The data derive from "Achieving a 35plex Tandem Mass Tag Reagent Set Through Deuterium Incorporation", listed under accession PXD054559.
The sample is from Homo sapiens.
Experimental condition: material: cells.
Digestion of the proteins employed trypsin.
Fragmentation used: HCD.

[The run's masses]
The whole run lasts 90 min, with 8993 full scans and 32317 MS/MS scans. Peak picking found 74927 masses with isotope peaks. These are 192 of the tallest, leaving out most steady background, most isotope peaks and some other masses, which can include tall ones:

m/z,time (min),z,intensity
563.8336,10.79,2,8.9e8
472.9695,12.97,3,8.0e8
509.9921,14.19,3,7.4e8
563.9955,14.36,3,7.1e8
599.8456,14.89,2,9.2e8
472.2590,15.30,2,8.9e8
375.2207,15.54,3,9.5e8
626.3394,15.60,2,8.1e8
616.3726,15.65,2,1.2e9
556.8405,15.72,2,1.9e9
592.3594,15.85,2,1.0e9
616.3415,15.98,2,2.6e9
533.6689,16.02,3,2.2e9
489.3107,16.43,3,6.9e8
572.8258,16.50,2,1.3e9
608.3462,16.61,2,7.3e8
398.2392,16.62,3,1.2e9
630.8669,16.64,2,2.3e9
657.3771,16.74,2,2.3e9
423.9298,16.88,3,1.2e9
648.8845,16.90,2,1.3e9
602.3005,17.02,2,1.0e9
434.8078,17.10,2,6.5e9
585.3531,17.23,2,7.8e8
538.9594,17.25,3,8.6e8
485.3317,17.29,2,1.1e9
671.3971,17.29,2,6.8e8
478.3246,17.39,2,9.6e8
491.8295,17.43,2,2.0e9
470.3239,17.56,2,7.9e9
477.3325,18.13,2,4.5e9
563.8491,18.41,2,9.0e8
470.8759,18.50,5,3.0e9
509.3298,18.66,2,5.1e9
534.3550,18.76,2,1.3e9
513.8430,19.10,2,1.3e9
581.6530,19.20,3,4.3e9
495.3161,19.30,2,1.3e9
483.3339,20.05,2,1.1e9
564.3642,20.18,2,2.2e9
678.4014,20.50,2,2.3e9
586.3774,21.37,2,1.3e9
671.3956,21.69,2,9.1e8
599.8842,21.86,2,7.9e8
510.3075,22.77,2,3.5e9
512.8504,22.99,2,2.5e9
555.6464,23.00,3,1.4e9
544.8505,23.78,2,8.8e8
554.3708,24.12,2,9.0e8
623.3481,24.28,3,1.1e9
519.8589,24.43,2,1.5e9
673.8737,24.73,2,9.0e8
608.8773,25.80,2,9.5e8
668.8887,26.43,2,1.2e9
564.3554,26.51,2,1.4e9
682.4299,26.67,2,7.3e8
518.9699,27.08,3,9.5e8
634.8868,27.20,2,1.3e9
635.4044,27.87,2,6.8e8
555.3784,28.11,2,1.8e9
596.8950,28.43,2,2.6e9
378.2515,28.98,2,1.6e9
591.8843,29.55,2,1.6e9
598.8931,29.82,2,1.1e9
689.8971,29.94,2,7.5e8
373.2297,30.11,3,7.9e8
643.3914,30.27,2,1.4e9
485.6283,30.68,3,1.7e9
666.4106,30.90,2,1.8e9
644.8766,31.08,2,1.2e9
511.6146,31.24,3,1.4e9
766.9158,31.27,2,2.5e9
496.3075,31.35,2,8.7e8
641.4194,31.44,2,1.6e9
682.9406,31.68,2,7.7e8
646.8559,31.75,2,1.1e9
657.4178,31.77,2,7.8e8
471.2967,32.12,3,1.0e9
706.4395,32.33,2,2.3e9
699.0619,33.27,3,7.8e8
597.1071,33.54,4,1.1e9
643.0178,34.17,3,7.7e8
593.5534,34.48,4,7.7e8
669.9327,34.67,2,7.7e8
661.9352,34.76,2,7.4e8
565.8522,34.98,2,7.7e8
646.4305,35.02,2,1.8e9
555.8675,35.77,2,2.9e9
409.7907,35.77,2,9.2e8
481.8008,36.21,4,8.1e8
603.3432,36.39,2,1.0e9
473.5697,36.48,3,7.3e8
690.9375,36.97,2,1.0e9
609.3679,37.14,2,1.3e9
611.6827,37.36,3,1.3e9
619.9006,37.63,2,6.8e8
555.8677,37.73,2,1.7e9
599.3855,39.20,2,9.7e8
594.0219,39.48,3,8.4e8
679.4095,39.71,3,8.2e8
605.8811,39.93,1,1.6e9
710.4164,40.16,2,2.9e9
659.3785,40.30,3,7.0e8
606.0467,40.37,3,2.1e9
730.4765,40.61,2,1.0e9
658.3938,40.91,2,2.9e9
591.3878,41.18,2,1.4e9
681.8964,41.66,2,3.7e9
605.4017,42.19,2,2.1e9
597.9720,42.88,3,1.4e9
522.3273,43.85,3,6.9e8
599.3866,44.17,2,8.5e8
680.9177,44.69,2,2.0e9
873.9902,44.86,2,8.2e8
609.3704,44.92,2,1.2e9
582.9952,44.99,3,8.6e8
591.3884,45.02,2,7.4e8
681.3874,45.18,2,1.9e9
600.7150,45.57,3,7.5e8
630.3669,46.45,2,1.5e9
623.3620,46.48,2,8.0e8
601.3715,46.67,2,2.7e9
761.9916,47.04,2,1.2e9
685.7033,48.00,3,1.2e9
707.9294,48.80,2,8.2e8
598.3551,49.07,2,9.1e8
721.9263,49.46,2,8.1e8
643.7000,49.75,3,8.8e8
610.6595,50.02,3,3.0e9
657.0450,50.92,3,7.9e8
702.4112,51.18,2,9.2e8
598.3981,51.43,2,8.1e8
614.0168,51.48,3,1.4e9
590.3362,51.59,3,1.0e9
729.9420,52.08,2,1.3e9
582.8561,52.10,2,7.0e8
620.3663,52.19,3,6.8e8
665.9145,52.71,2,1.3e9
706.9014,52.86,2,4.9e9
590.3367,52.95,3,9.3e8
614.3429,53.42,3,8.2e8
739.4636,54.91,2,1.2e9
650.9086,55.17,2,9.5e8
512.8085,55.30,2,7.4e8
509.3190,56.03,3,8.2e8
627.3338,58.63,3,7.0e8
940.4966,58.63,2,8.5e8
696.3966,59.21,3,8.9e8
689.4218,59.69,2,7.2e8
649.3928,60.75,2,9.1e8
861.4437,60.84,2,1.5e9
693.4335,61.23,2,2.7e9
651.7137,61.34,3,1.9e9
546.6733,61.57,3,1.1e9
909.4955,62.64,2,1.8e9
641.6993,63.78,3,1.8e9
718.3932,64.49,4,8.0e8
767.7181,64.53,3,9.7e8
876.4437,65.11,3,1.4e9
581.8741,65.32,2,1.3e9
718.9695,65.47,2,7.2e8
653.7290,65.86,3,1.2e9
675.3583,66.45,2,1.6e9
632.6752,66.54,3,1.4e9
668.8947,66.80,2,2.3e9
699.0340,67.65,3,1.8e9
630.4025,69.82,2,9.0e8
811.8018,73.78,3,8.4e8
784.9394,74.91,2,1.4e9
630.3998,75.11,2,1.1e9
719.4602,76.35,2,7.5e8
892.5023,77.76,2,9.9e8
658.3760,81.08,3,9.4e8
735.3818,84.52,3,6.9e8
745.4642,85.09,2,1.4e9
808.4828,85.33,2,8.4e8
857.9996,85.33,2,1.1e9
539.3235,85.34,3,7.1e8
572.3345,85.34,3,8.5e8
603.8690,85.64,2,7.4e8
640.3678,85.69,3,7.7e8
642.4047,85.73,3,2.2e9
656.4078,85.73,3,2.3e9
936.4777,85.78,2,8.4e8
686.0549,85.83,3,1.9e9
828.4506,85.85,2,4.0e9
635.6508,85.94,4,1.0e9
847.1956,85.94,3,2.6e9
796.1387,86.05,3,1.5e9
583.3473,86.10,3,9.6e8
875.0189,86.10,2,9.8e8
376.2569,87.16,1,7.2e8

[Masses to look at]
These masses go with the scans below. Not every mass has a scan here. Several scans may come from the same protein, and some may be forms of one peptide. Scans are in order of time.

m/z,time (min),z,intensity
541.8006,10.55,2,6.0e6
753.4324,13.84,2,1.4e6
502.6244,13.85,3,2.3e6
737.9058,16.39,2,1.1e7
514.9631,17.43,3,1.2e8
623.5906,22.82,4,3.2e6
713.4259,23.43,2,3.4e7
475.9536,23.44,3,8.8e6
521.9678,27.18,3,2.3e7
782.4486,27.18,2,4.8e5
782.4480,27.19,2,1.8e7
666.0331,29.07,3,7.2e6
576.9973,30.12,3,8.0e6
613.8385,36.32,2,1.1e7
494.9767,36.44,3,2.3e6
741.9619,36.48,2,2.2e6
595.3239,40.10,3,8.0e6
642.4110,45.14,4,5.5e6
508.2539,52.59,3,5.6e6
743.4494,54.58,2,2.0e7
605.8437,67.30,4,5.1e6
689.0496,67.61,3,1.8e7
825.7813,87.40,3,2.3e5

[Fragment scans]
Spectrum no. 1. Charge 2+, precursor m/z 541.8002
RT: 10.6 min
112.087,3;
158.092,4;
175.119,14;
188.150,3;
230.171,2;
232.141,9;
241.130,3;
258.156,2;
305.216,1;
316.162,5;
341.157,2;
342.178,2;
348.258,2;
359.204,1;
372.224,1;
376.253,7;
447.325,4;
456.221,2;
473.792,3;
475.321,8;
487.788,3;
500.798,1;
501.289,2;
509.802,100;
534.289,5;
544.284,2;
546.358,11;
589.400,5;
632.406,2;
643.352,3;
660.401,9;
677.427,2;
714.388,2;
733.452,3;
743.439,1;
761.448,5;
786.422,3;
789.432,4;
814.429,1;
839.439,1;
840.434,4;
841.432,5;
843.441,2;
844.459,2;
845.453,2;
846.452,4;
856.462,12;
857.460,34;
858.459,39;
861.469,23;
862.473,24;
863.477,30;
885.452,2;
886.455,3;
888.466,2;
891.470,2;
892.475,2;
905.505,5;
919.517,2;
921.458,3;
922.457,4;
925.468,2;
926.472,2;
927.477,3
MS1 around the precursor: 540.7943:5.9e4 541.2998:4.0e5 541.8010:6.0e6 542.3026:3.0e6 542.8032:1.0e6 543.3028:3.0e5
Interpretation: [TMTpro]-AVANTM[Oxidation]R, probability 90%
Source protein: T-complex protein 1 subunit epsilon (CCT5, P48643)
Fragment ions: 175.119 y1+, 376.253 b1+, 475.321 b2+, 546.358 b3+, 660.401 b4+, 761.448 b5+, 158.092 y1-NH3+, 258.156 y2-CH4SO+, 359.204 y3-CH4SO+, 544.284 y5-CH4SO+, 643.352 y6-CH4SO+, 743.439 b5-H2O+, 348.258 a1+, 447.325 a2+, 632.406 a4+, 733.452 a5+, 509.802 precursor-CH4SO++, 112.087 Imm-R-NH3, 305.216 cleaved tag

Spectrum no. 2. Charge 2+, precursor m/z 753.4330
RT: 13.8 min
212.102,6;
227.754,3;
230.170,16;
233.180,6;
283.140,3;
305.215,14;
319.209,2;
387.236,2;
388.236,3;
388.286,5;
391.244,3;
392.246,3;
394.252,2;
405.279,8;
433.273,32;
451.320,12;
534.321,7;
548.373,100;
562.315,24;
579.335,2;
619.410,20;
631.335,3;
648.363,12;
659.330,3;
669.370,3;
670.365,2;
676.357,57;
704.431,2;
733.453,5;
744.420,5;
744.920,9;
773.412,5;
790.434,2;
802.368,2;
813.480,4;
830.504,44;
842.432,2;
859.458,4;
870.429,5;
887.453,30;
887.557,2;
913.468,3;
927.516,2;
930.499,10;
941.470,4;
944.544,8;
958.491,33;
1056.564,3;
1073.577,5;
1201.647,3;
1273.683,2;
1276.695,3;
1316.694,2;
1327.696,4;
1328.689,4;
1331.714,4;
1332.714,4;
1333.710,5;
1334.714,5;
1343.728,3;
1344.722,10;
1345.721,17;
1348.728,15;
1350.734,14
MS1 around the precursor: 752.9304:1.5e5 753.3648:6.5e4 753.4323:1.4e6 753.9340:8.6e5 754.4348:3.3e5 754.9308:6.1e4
Interpretation: [TMTpro]-QENPNAPK[TMTpro], probability 99%
Source protein: tRNA-specific adenosine deaminase 2 (ADAT2, Q7Z6V5)
Fragment ions: 451.320 y1+, 548.373 y2+, 619.410 y3+, 733.453 y4+, 830.504 y5+, 944.544 y6+, 433.273 b1+, 562.315 b2+, 676.357 b3+, 773.412 b4+, 887.453 b5+, 958.491 b6+, 813.480 y5-NH3+, 927.516 y6-NH3+, 1056.564 y7-NH3+, 659.330 b3-NH3+, 870.429 b5-NH3+, 941.470 b6-NH3+, 405.279 a1+, 534.321 a2+, 648.363 a3+, 859.458 a5+, 930.499 a6+, 744.420 precursor-H2O++, 744.920 precursor-NH3++, 212.102 int NP, 283.140 int PNA, 305.215 cleaved tag

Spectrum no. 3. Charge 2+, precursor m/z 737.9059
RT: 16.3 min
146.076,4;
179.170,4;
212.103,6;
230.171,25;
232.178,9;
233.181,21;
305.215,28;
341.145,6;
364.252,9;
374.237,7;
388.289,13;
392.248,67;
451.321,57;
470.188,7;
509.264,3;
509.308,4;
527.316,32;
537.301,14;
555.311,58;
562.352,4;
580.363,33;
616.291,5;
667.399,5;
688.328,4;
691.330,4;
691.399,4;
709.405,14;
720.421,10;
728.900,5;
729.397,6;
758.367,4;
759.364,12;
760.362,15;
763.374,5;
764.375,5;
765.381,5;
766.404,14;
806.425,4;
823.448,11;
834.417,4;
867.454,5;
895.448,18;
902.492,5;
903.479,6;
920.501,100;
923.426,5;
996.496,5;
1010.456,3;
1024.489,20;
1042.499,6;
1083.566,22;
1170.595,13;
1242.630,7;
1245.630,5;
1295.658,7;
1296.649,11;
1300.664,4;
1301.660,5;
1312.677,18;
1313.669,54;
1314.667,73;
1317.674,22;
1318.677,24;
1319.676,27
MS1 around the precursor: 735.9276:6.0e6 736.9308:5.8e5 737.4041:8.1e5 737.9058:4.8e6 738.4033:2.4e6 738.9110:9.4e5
Interpretation: [TMTpro]-SYPNEEK[TMTpro], probability 99%
Source protein: Disintegrin and metalloproteinase domain-containing protein 17 (ADAM17, P78536)
Fragment ions: 451.321 y1+, 580.363 y2+, 709.405 y3+, 823.448 y4+, 920.501 y5+, 1083.566 y6+, 392.248 b1+, 555.311 b2+, 766.404 b4+, 895.448 b5+, 1024.489 b6+, 562.352 y2-H2O+, 691.399 y3-H2O+, 806.425 y4-NH3+, 902.492 y5-H2O+, 903.479 y5-NH3+, 537.301 b2-H2O+, 364.252 a1+, 527.316 a2+, 867.454 a5+, 996.496 a6+, 728.900 precursor-H2O++, 729.397 precursor-NH3++, 212.103 int PN, 341.145 int PNE, 470.188 int PNEE, 305.215 cleaved tag

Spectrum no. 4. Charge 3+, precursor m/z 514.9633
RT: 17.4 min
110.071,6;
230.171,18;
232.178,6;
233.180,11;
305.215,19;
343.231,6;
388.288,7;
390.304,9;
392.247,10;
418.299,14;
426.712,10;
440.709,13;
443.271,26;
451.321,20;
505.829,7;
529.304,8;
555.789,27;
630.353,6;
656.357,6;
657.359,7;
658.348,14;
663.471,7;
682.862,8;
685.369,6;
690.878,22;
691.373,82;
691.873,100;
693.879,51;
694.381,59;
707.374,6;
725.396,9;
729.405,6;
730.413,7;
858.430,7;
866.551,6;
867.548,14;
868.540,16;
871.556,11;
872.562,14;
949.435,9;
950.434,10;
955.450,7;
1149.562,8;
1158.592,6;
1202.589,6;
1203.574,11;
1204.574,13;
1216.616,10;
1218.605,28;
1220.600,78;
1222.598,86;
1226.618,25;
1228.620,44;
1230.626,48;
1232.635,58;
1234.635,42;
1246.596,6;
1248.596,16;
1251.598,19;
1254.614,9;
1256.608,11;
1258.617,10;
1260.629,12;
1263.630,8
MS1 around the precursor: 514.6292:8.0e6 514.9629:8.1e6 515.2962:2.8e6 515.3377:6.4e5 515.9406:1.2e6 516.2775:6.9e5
Interpretation: [TMTpro]-SHEAEVLK[TMTpro] with a sodium ion in place of a proton (+21.982 Da); the site is not settled, probability 40% or something unlisted, probability 60%
Source protein: Stathmin (STMN1, P16949), if the peptide is right
Fragment ions: 451.321 y1+, 663.471 y3+, 443.271 y5++, 392.247 b1+, 529.304 b2+, 658.348 b3+, 440.709 b5++, 630.353 a3+, 110.071 Imm-H, 305.215 cleaved tag

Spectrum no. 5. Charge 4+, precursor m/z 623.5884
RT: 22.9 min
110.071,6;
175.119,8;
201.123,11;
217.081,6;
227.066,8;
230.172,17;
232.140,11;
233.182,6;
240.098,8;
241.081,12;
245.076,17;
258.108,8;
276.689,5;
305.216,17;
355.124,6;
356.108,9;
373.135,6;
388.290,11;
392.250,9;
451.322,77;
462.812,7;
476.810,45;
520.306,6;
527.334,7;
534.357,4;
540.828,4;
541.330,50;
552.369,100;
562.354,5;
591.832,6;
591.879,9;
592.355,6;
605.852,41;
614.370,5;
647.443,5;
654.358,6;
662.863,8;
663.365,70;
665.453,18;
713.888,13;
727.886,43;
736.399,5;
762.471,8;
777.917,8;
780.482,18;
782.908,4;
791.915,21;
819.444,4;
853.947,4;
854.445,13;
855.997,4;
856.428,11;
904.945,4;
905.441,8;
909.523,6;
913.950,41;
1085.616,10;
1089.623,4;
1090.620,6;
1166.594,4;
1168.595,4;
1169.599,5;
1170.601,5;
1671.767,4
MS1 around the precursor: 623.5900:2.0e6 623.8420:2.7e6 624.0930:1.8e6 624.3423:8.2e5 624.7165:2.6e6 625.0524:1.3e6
Interpretation: [TMTpro]-SQK[TMTpro]EEDEQEDLTK[TMTpro], probability 99%
Source protein: SWI/SNF complex subunit SMARCC1 (SMARCC1, Q92922)
Fragment ions: 451.322 y1+, 552.369 y2+, 276.689 y2++, 665.453 y3+, 780.482 y4+, 909.523 y5+, 392.250 b1+, 520.306 b2+, 476.810 b3++, 541.330 b4++, 605.852 b5++, 663.365 b6++, 727.886 b7++, 791.915 b8++, 913.950 b10++, 534.357 y2-H2O+, 647.443 y3-H2O+, 762.471 y4-H2O+, 654.358 b6-H2O++, 782.908 b8-H2O++, 904.945 b10-H2O++, 905.441 b10-NH3++, 217.081 int ED-CO, 227.066 int ED-H2O, 240.098 int EQ-H2O, 245.076 int ED, 258.108 int EQ, 355.124 int DEQ-H2O, 373.135 int DEQ, 562.354 int K[TMTpro]E, 305.216 cleaved tag

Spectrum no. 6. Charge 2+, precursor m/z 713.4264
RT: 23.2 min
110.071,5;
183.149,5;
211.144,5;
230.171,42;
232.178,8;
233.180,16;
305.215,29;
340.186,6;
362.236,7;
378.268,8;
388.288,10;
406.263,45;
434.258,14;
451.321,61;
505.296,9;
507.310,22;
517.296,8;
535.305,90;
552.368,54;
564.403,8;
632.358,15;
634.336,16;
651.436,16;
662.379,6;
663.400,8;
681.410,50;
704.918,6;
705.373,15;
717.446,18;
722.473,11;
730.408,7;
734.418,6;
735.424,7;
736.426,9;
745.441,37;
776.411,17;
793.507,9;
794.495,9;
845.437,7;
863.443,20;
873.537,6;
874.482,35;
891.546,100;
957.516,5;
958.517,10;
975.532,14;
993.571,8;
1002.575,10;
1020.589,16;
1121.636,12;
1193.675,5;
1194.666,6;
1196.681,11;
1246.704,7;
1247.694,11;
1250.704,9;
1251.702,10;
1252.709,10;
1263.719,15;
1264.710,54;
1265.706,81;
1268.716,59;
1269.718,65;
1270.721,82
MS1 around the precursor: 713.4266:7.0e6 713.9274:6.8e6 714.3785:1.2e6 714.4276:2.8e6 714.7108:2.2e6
Interpretation: [TMTpro]-TEPIETK[TMTpro], probability 99%
Source protein: Remodeling and spacing factor 1 (RSF1, Q96T23)
Fragment ions: 451.321 y1+, 552.368 y2+, 681.410 y3+, 794.495 y4+, 891.546 y5+, 1020.589 y6+, 406.263 b1+, 535.305 b2+, 632.358 b3+, 745.441 b4+, 874.482 b5+, 975.532 b6+, 663.400 y3-H2O+, 873.537 y5-H2O+, 1002.575 y6-H2O+, 517.296 b2-H2O+, 957.516 b6-H2O+, 378.268 a1+, 507.310 a2+, 717.446 a4+, 704.918 precursor-NH3++, 183.149 int PI-CO, 211.144 int PI, 340.186 int EPI, 305.215 cleaved tag

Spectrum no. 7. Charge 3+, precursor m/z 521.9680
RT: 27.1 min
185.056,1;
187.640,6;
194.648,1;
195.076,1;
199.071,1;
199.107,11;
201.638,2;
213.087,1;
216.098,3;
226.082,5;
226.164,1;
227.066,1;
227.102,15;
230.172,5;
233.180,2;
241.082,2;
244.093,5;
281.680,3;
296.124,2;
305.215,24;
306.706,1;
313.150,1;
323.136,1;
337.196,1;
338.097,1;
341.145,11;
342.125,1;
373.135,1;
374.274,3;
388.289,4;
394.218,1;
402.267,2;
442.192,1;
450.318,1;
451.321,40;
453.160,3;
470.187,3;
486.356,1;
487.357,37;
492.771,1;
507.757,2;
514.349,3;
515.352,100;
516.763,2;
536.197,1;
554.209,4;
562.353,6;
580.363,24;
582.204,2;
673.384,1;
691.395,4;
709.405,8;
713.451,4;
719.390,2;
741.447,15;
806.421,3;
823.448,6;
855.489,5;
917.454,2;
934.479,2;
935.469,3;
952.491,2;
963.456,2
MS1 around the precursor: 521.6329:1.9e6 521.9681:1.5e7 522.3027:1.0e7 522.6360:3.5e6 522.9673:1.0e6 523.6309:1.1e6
Interpretation: [TMTpro]-PLPENEEK[TMTpro], probability 99%
Source protein: Remodeling and spacing factor 1 (RSF1, Q96T23)
Fragment ions: 451.321 y1+, 226.164 y1++, 580.363 y2+, 709.405 y3+, 823.448 y4+, 952.491 y5+, 402.267 b1+, 515.352 b2+, 741.447 b4+, 855.489 b5+, 562.353 y2-H2O+, 281.680 y2-H2O++, 691.395 y3-H2O+, 806.421 y4-NH3+, 934.479 y5-H2O+, 935.469 y5-NH3+, 516.763 y6-NH3++, 374.274 a1+, 487.357 a2+, 713.451 a4+, 199.107 int PE-CO, 216.098 int EN-CO, 226.082 int EN-H2O, 227.102 int PE, 244.093 int EN, 323.136 int PEN-H2O, 341.145 int PEN, 373.135 int ENE, 470.187 int PENE, 305.215 cleaved tag

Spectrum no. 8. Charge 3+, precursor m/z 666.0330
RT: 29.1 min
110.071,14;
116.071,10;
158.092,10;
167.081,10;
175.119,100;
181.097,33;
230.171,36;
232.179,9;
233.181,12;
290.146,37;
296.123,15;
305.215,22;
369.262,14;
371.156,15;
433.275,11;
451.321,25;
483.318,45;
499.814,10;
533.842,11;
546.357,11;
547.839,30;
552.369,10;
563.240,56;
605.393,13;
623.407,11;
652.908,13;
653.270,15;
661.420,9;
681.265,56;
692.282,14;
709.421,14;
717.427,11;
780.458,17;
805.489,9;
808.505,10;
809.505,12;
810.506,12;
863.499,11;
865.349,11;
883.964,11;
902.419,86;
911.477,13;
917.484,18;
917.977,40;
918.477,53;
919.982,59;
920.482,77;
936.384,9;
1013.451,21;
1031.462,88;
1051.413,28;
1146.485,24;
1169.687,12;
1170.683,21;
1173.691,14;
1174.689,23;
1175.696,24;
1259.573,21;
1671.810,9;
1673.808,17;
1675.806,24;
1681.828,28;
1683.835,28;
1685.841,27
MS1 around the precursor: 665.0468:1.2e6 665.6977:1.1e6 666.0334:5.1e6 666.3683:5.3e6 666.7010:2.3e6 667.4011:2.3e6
Interpretation: [TMTpro]-K[TMTpro]IDEPLEGSEDR, probability 99%
Source protein: Heterogeneous nuclear ribonucleoprotein K (HNRNPK, P61978)
Fragment ions: 175.119 y1+, 290.146 y2+, 563.240 y5+, 692.282 y6+, 902.419 y8+, 1031.462 y9+, 1146.485 y10+, 1259.573 y11+, 369.262 b1++, 483.318 b3++, 547.839 b4++, 652.908 b6++, 717.427 b7++, 158.092 y1-NH3+, 1013.451 y9-H2O+, 1174.689 b5-NH3+, 305.215 cleaved tag, 1175.696 b5-NH3+ isotope

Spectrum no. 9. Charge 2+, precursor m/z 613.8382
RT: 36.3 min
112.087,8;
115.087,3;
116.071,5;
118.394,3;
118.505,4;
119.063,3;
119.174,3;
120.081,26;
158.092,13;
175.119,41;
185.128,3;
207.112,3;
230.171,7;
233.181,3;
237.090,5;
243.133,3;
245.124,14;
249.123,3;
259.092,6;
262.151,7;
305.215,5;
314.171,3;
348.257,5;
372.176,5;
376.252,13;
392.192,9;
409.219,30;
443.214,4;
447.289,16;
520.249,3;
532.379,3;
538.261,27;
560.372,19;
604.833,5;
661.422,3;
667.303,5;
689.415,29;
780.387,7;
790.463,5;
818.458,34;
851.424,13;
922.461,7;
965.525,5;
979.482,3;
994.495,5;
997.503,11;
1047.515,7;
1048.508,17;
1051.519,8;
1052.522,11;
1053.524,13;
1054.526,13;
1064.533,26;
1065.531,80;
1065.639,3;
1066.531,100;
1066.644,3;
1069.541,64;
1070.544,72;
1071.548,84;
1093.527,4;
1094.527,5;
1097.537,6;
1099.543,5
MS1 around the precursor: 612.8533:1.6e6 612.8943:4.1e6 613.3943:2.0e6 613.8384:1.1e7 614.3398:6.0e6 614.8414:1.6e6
Interpretation: [TMTpro]-AALEEFSR, probability 99%
Source protein: SWI/SNF complex subunit SMARCC1 (SMARCC1, Q92922)
Fragment ions: 175.119 y1+, 262.151 y2+, 409.219 y3+, 538.261 y4+, 667.303 y5+, 780.387 y6+, 851.424 y7+, 376.252 b1+, 447.289 b2+, 560.372 b3+, 689.415 b4+, 818.458 b5+, 965.525 b6+, 158.092 y1-NH3+, 245.124 y2-NH3+, 392.192 y3-NH3+, 520.249 y4-H2O+, 348.257 a1+, 532.379 a3+, 661.422 a4+, 790.463 a5+, 604.833 precursor-H2O++, 314.171 int ALE, 372.176 int LEE, 443.214 int ALEE, 112.087 Imm-R-NH3, 120.081 Imm-F, 305.215 cleaved tag

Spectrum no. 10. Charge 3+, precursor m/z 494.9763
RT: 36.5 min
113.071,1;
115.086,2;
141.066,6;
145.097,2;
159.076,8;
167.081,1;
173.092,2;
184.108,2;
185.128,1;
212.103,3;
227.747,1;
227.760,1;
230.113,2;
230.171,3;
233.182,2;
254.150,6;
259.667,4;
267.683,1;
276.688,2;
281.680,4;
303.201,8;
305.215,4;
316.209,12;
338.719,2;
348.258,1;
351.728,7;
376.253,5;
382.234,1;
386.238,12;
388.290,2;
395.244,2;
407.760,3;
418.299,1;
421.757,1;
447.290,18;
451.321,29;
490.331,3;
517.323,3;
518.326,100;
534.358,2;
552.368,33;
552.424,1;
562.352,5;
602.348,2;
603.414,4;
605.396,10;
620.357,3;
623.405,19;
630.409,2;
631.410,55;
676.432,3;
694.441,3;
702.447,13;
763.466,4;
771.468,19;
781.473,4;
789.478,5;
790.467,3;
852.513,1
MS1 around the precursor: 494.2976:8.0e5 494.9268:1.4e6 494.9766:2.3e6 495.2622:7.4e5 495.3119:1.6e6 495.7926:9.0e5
Interpretation: [TMTpro]-AAALASAATK[TMTpro], probability 99%
Source protein: SWI/SNF complex subunit SMARCC1 (SMARCC1, Q92922)
Fragment ions: 451.321 y1+, 552.368 y2+, 276.688 y2++, 623.405 y3+, 694.441 y4+, 781.473 y5+, 852.513 y6+, 376.253 b1+, 447.290 b2+, 518.326 b3+, 631.410 b4+, 702.447 b5+, 789.478 b6+, 534.358 y2-H2O+, 267.683 y2-H2O++, 605.396 y3-H2O+, 303.201 y3-H2O++, 676.432 y4-H2O+, 338.719 y4-H2O++, 763.466 y5-H2O+, 382.234 y5-H2O++, 771.468 b6-H2O+, 348.258 a1+, 490.331 a3+, 603.414 a4+, 141.066 int AS-H2O, 145.097 int AT-CO, 159.076 int AS, 173.092 int AT, 185.128 int AL, 212.103 int ASA-H2O, 230.113 int ASA, 305.215 cleaved tag

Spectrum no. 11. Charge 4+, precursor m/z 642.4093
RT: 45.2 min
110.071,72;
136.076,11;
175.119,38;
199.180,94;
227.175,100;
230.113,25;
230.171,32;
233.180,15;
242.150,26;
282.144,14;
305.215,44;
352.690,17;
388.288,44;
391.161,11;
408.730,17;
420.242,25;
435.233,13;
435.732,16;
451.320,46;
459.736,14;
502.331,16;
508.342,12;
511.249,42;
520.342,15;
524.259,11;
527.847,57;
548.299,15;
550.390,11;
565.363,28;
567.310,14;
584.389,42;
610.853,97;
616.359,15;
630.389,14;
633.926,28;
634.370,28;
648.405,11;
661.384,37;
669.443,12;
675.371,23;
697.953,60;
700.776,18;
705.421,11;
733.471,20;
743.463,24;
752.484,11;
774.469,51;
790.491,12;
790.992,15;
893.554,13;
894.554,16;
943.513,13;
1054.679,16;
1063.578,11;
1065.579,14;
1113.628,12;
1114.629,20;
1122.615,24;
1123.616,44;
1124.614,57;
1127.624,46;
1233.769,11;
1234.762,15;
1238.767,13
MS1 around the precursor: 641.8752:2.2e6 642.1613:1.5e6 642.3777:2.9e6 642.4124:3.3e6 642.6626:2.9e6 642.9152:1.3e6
Interpretation: ILLQSK[TMTpro]NAGAVIGK[TMTpro]GGK[TMTpro], probability 99%
Source protein: Heterogeneous nuclear ribonucleoprotein K (HNRNPK, P61978)
Fragment ions: 451.320 y1+, 508.342 y2+, 565.363 y3+, 1054.679 y5+, 527.847 y5++, 584.389 y6++, 633.926 y7++, 669.443 y8++, 697.953 y9++, 733.471 y10++, 790.491 y11++, 227.175 b2+, 199.180 a2+, 630.389 int QSK[TMTpro]-H2O, 648.405 int QSK[TMTpro], 705.421 int SK[TMTpro]NA, 305.215 cleaved tag, 790.992 y11++ isotope

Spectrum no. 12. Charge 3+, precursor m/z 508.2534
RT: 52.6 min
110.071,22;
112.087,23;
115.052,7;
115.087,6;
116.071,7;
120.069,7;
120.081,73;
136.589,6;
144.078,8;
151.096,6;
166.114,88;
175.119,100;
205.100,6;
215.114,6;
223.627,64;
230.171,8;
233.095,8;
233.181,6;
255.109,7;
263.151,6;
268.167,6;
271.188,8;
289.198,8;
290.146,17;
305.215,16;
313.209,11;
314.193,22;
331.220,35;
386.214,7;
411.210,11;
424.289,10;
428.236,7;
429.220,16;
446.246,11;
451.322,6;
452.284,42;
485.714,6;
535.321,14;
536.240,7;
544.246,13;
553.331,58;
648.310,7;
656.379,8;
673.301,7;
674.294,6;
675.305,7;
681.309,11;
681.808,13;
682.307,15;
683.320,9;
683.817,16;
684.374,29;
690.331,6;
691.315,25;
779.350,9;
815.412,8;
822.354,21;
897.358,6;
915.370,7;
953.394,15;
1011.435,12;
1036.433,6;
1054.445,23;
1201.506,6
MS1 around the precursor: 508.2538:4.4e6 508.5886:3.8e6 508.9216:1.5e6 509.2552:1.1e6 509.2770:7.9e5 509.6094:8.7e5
Interpretation: [TMTpro]-FTMMFDDRR, probability 99%
Source protein: Heterogeneous nuclear ribonucleoprotein K (HNRNPK, P61978)
Fragment ions: 175.119 y1+, 331.220 y2+, 166.114 y2++, 446.246 y3+, 223.627 y3++, 485.714 y7++, 536.240 y8++, 452.284 b1+, 553.331 b2+, 684.374 b3+, 815.412 b4+, 313.209 y2-H2O+, 314.193 y2-NH3+, 428.236 y3-H2O+, 429.220 y3-NH3+, 215.114 y3-NH3++, 544.246 y4-NH3+, 690.331 y5-H2O+, 691.315 y5-NH3+, 822.354 y6-NH3+, 953.394 y7-NH3+, 1054.445 y8-NH3+, 535.321 b2-H2O+, 424.289 a1+, 656.379 a3+, 205.100 int TM-CO, 233.095 int TM, 112.087 Imm-R-NH3, 120.081 Imm-F, 305.215 cleaved tag

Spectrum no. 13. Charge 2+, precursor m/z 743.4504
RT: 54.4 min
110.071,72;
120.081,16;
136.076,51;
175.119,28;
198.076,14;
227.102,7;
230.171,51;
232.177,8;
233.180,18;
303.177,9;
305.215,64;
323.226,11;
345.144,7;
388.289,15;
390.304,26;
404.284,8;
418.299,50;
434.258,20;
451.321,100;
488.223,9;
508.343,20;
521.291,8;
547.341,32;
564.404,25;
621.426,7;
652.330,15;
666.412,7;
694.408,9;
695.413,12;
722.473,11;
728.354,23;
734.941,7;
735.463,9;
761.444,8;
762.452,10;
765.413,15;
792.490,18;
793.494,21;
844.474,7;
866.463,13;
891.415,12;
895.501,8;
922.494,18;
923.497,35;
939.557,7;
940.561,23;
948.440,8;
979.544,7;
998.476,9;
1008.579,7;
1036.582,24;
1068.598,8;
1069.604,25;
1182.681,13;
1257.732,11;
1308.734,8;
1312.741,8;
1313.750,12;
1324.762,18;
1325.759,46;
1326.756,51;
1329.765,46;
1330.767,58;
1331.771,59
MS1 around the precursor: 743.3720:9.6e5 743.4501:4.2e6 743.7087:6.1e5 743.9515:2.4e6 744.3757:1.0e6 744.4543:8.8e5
Interpretation: [TMTpro]-IEFGGNIK[TMTpro], probability 99%
Source protein: Remodeling and spacing factor 1 (RSF1, Q96T23)
Fragment ions: 451.321 y1+, 564.404 y2+, 735.463 y4+, 792.490 y5+, 939.557 y6+, 1068.598 y7+, 418.299 b1+, 547.341 b2+, 694.408 b3+, 922.494 b6+, 390.304 a1+, 666.412 a3+, 734.941 precursor-NH3++, 120.081 Imm-F, 305.215 cleaved tag
Looks chimeric with: [TMTpro]-ESMLTLGK[TMTpro] (2+, m/z 743.94): 508.343 y2+, 521.291 b2+, 621.426 y3+, 652.330 b3+, 722.473 y4+, 765.413 b4+, 866.463 b5+, 979.544 b6+

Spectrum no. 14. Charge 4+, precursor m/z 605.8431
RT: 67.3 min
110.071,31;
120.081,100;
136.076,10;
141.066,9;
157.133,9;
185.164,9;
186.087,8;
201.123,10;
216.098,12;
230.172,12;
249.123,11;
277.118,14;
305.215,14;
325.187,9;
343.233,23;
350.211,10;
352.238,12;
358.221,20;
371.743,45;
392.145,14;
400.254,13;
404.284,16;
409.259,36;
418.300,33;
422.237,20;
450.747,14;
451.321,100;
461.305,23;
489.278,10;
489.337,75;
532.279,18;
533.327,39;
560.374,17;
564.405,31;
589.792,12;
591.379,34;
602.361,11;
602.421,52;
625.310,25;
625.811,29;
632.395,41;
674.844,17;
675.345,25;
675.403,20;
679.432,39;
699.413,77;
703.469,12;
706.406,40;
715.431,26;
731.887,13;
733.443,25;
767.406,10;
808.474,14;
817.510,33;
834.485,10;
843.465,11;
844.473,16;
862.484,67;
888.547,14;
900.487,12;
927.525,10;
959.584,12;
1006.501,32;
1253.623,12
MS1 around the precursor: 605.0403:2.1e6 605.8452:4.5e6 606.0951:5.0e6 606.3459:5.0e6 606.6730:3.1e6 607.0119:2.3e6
Interpretation: [TMTpro]-IALTGGAALVADYGHDGT[Dehydrated]K[TMTpro], probability 85% or something unlisted, probability 15%
Source protein: Protein arginine methyltransferase NDUFAF7, mitochondrial (NDUFAF7, Q7L592)
Fragment ions: 451.321 y1+, 591.379 y3+, 706.406 y4+, 843.465 y5+, 422.237 y5++, 900.487 y6+, 450.747 y6++, 532.279 y7++, 589.792 y8++, 625.310 y9++, 674.844 y10++, 418.300 b1+, 489.337 b2+, 602.421 b3+, 703.469 b4+, 817.510 b6+, 888.547 b7+, 959.584 b8+, 186.087 int GGA, 216.098 int TGG, 110.071 Imm-H, 136.076 Imm-Y, 305.215 cleaved tag, 625.811 y9++ isotope, 675.345 y10++ isotope

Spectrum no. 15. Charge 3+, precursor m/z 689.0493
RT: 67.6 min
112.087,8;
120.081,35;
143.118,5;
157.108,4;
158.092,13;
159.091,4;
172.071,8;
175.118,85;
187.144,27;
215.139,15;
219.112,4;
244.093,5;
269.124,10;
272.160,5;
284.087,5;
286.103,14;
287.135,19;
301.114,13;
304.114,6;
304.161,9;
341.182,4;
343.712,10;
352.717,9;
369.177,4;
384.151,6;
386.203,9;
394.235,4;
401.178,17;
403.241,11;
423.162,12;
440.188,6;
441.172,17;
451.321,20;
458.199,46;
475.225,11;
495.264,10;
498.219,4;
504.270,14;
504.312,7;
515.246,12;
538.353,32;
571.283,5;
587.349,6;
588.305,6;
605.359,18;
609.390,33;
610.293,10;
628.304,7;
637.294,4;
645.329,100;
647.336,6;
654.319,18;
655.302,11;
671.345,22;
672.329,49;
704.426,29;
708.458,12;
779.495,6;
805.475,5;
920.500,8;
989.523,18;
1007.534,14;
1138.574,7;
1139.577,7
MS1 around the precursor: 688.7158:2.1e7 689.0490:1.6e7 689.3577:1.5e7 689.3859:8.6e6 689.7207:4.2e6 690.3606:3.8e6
Interpretation: [TMTpro]-AQTVTDSMFAVASK[TMTpro] as its M+1 isotope, probability 99%
Source protein: Mitotic checkpoint serine/threonine-protein kinase BUB1 (BUB1, O43683)
Fragment ions: 451.321 y1+, 538.353 y2+, 609.390 y3+, 708.458 y4+, 779.495 y5+, 504.312 b2+, 605.359 b3+, 704.426 b4+, 805.475 b5+, 920.500 b6+, 1007.534 b7+, 1138.574 b8+, 587.349 b3-H2O+, 989.523 b7-H2O+, 286.103 int TDS-H2O, 304.114 int TDS, 120.081 Imm-F, 1139.577 b8+ isotope

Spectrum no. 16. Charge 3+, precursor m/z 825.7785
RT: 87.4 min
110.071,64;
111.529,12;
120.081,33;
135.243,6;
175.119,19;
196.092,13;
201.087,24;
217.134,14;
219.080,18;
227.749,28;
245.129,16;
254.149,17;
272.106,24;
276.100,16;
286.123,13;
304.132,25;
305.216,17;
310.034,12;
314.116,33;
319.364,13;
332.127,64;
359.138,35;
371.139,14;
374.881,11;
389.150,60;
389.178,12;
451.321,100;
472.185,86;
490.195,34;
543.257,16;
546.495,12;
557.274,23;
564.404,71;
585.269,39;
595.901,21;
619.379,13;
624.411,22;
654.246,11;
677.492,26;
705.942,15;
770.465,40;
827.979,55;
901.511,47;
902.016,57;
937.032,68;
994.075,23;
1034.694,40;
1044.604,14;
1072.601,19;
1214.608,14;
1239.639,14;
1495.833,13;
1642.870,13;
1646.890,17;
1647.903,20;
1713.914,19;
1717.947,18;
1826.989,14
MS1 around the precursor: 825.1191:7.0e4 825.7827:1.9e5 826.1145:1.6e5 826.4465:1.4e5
Interpretation: [Acetyl]-ASMGTLAFDEYGRPFLIIK[TMTpro], probability 99%
Source protein: T-complex protein 1 subunit epsilon (CCT5, P48643)
Fragment ions: 451.321 y1+, 564.404 y2+, 677.492 y3+, 1034.694 y6+, 595.901 y7++, 624.411 y8++, 705.942 y9++, 770.465 y10++, 827.979 y11++, 901.511 y12++, 937.032 y13++, 1072.601 y16++, 201.087 b2+, 332.127 b3+, 389.150 b4+, 490.195 b5+, 314.116 b3-H2O+, 371.139 b4-H2O+, 472.185 b5-H2O+, 585.269 b6-H2O+, 304.132 a3+, 217.134 int PF-CO, 219.080 int SM, 245.129 int PF, 276.100 int SMG, 120.081 Imm-F, 305.216 cleaved tag, 902.016 y12++ isotope

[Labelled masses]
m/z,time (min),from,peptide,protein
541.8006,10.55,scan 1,[TMTpro]-AVANTM[Oxidation]R,CCT5
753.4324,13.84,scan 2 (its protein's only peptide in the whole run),[TMTpro]-QENPNAPK[TMTpro],ADAT2 (rests on one peptide)
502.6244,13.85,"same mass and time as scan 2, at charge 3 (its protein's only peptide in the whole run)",[TMTpro]-QENPNAPK[TMTpro],ADAT2 (rests on one peptide)
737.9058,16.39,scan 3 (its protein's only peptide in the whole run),[TMTpro]-SYPNEEK[TMTpro],ADAM17 (rests on one peptide)
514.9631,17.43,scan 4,"[TMTpro]-SHEAEVLK[TMTpro] plus a sodium ion in place of a proton (+21.982 Da), site not determined (only a guess)","STMN1, if the peptide is right"
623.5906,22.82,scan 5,[TMTpro]-SQK[TMTpro]EEDEQEDLTK[TMTpro],SMARCC1
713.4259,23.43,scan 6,[TMTpro]-TEPIETK[TMTpro],RSF1
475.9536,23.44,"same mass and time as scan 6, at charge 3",[TMTpro]-TEPIETK[TMTpro],RSF1
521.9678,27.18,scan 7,[TMTpro]-PLPENEEK[TMTpro],RSF1
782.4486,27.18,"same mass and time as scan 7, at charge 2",[TMTpro]-PLPENEEK[TMTpro],RSF1
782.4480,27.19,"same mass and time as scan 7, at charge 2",[TMTpro]-PLPENEEK[TMTpro],RSF1
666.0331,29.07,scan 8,[TMTpro]-K[TMTpro]IDEPLEGSEDR,HNRNPK
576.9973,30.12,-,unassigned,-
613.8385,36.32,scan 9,[TMTpro]-AALEEFSR,SMARCC1
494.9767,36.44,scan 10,[TMTpro]-AAALASAATK[TMTpro],SMARCC1
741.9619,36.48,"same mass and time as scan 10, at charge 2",[TMTpro]-AAALASAATK[TMTpro],SMARCC1
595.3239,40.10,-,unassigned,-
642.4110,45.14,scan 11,ILLQSK[TMTpro]NAGAVIGK[TMTpro]GGK[TMTpro],HNRNPK
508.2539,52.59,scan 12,[TMTpro]-FTMMFDDRR,HNRNPK
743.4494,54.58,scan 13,[TMTpro]-IEFGGNIK[TMTpro],RSF1
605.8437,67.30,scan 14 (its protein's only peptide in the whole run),[TMTpro]-IALTGGAALVADYGHDGT[Dehydrated]K[TMTpro],NDUFAF7 (rests on one peptide)
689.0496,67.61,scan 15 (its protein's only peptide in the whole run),[TMTpro]-AQTVTDSMFAVASK[TMTpro] as its M+1 isotope,BUB1 (rests on one peptide)
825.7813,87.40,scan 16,[Acetyl]-ASMGTLAFDEYGRPFLIIK[TMTpro],CCT5

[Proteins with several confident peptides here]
- Scans 1 and 16: 2 peptides of T-complex protein 1 subunit epsilon (CCT5, P48643). These scans cover residues 2-20 and 43-49 of its 541 residues.
- Scans 5, 9 and 10: 3 peptides of SWI/SNF complex subunit SMARCC1 (SMARCC1, Q92922). These scans cover residues 357-369, 717-724 and 871-880 of its 1105 residues.
- Scans 6, 7 and 13: 3 peptides of Remodeling and spacing factor 1 (RSF1, Q96T23). These scans cover residues 298-305, 351-358 and 457-463 of its 1441 residues.
- Scans 8, 11 and 12: 3 peptides of Heterogeneous nuclear ribonucleoprotein K (HNRNPK, P61978). These scans cover residues 47-63, 239-247 and 422-433 of its 463 residues.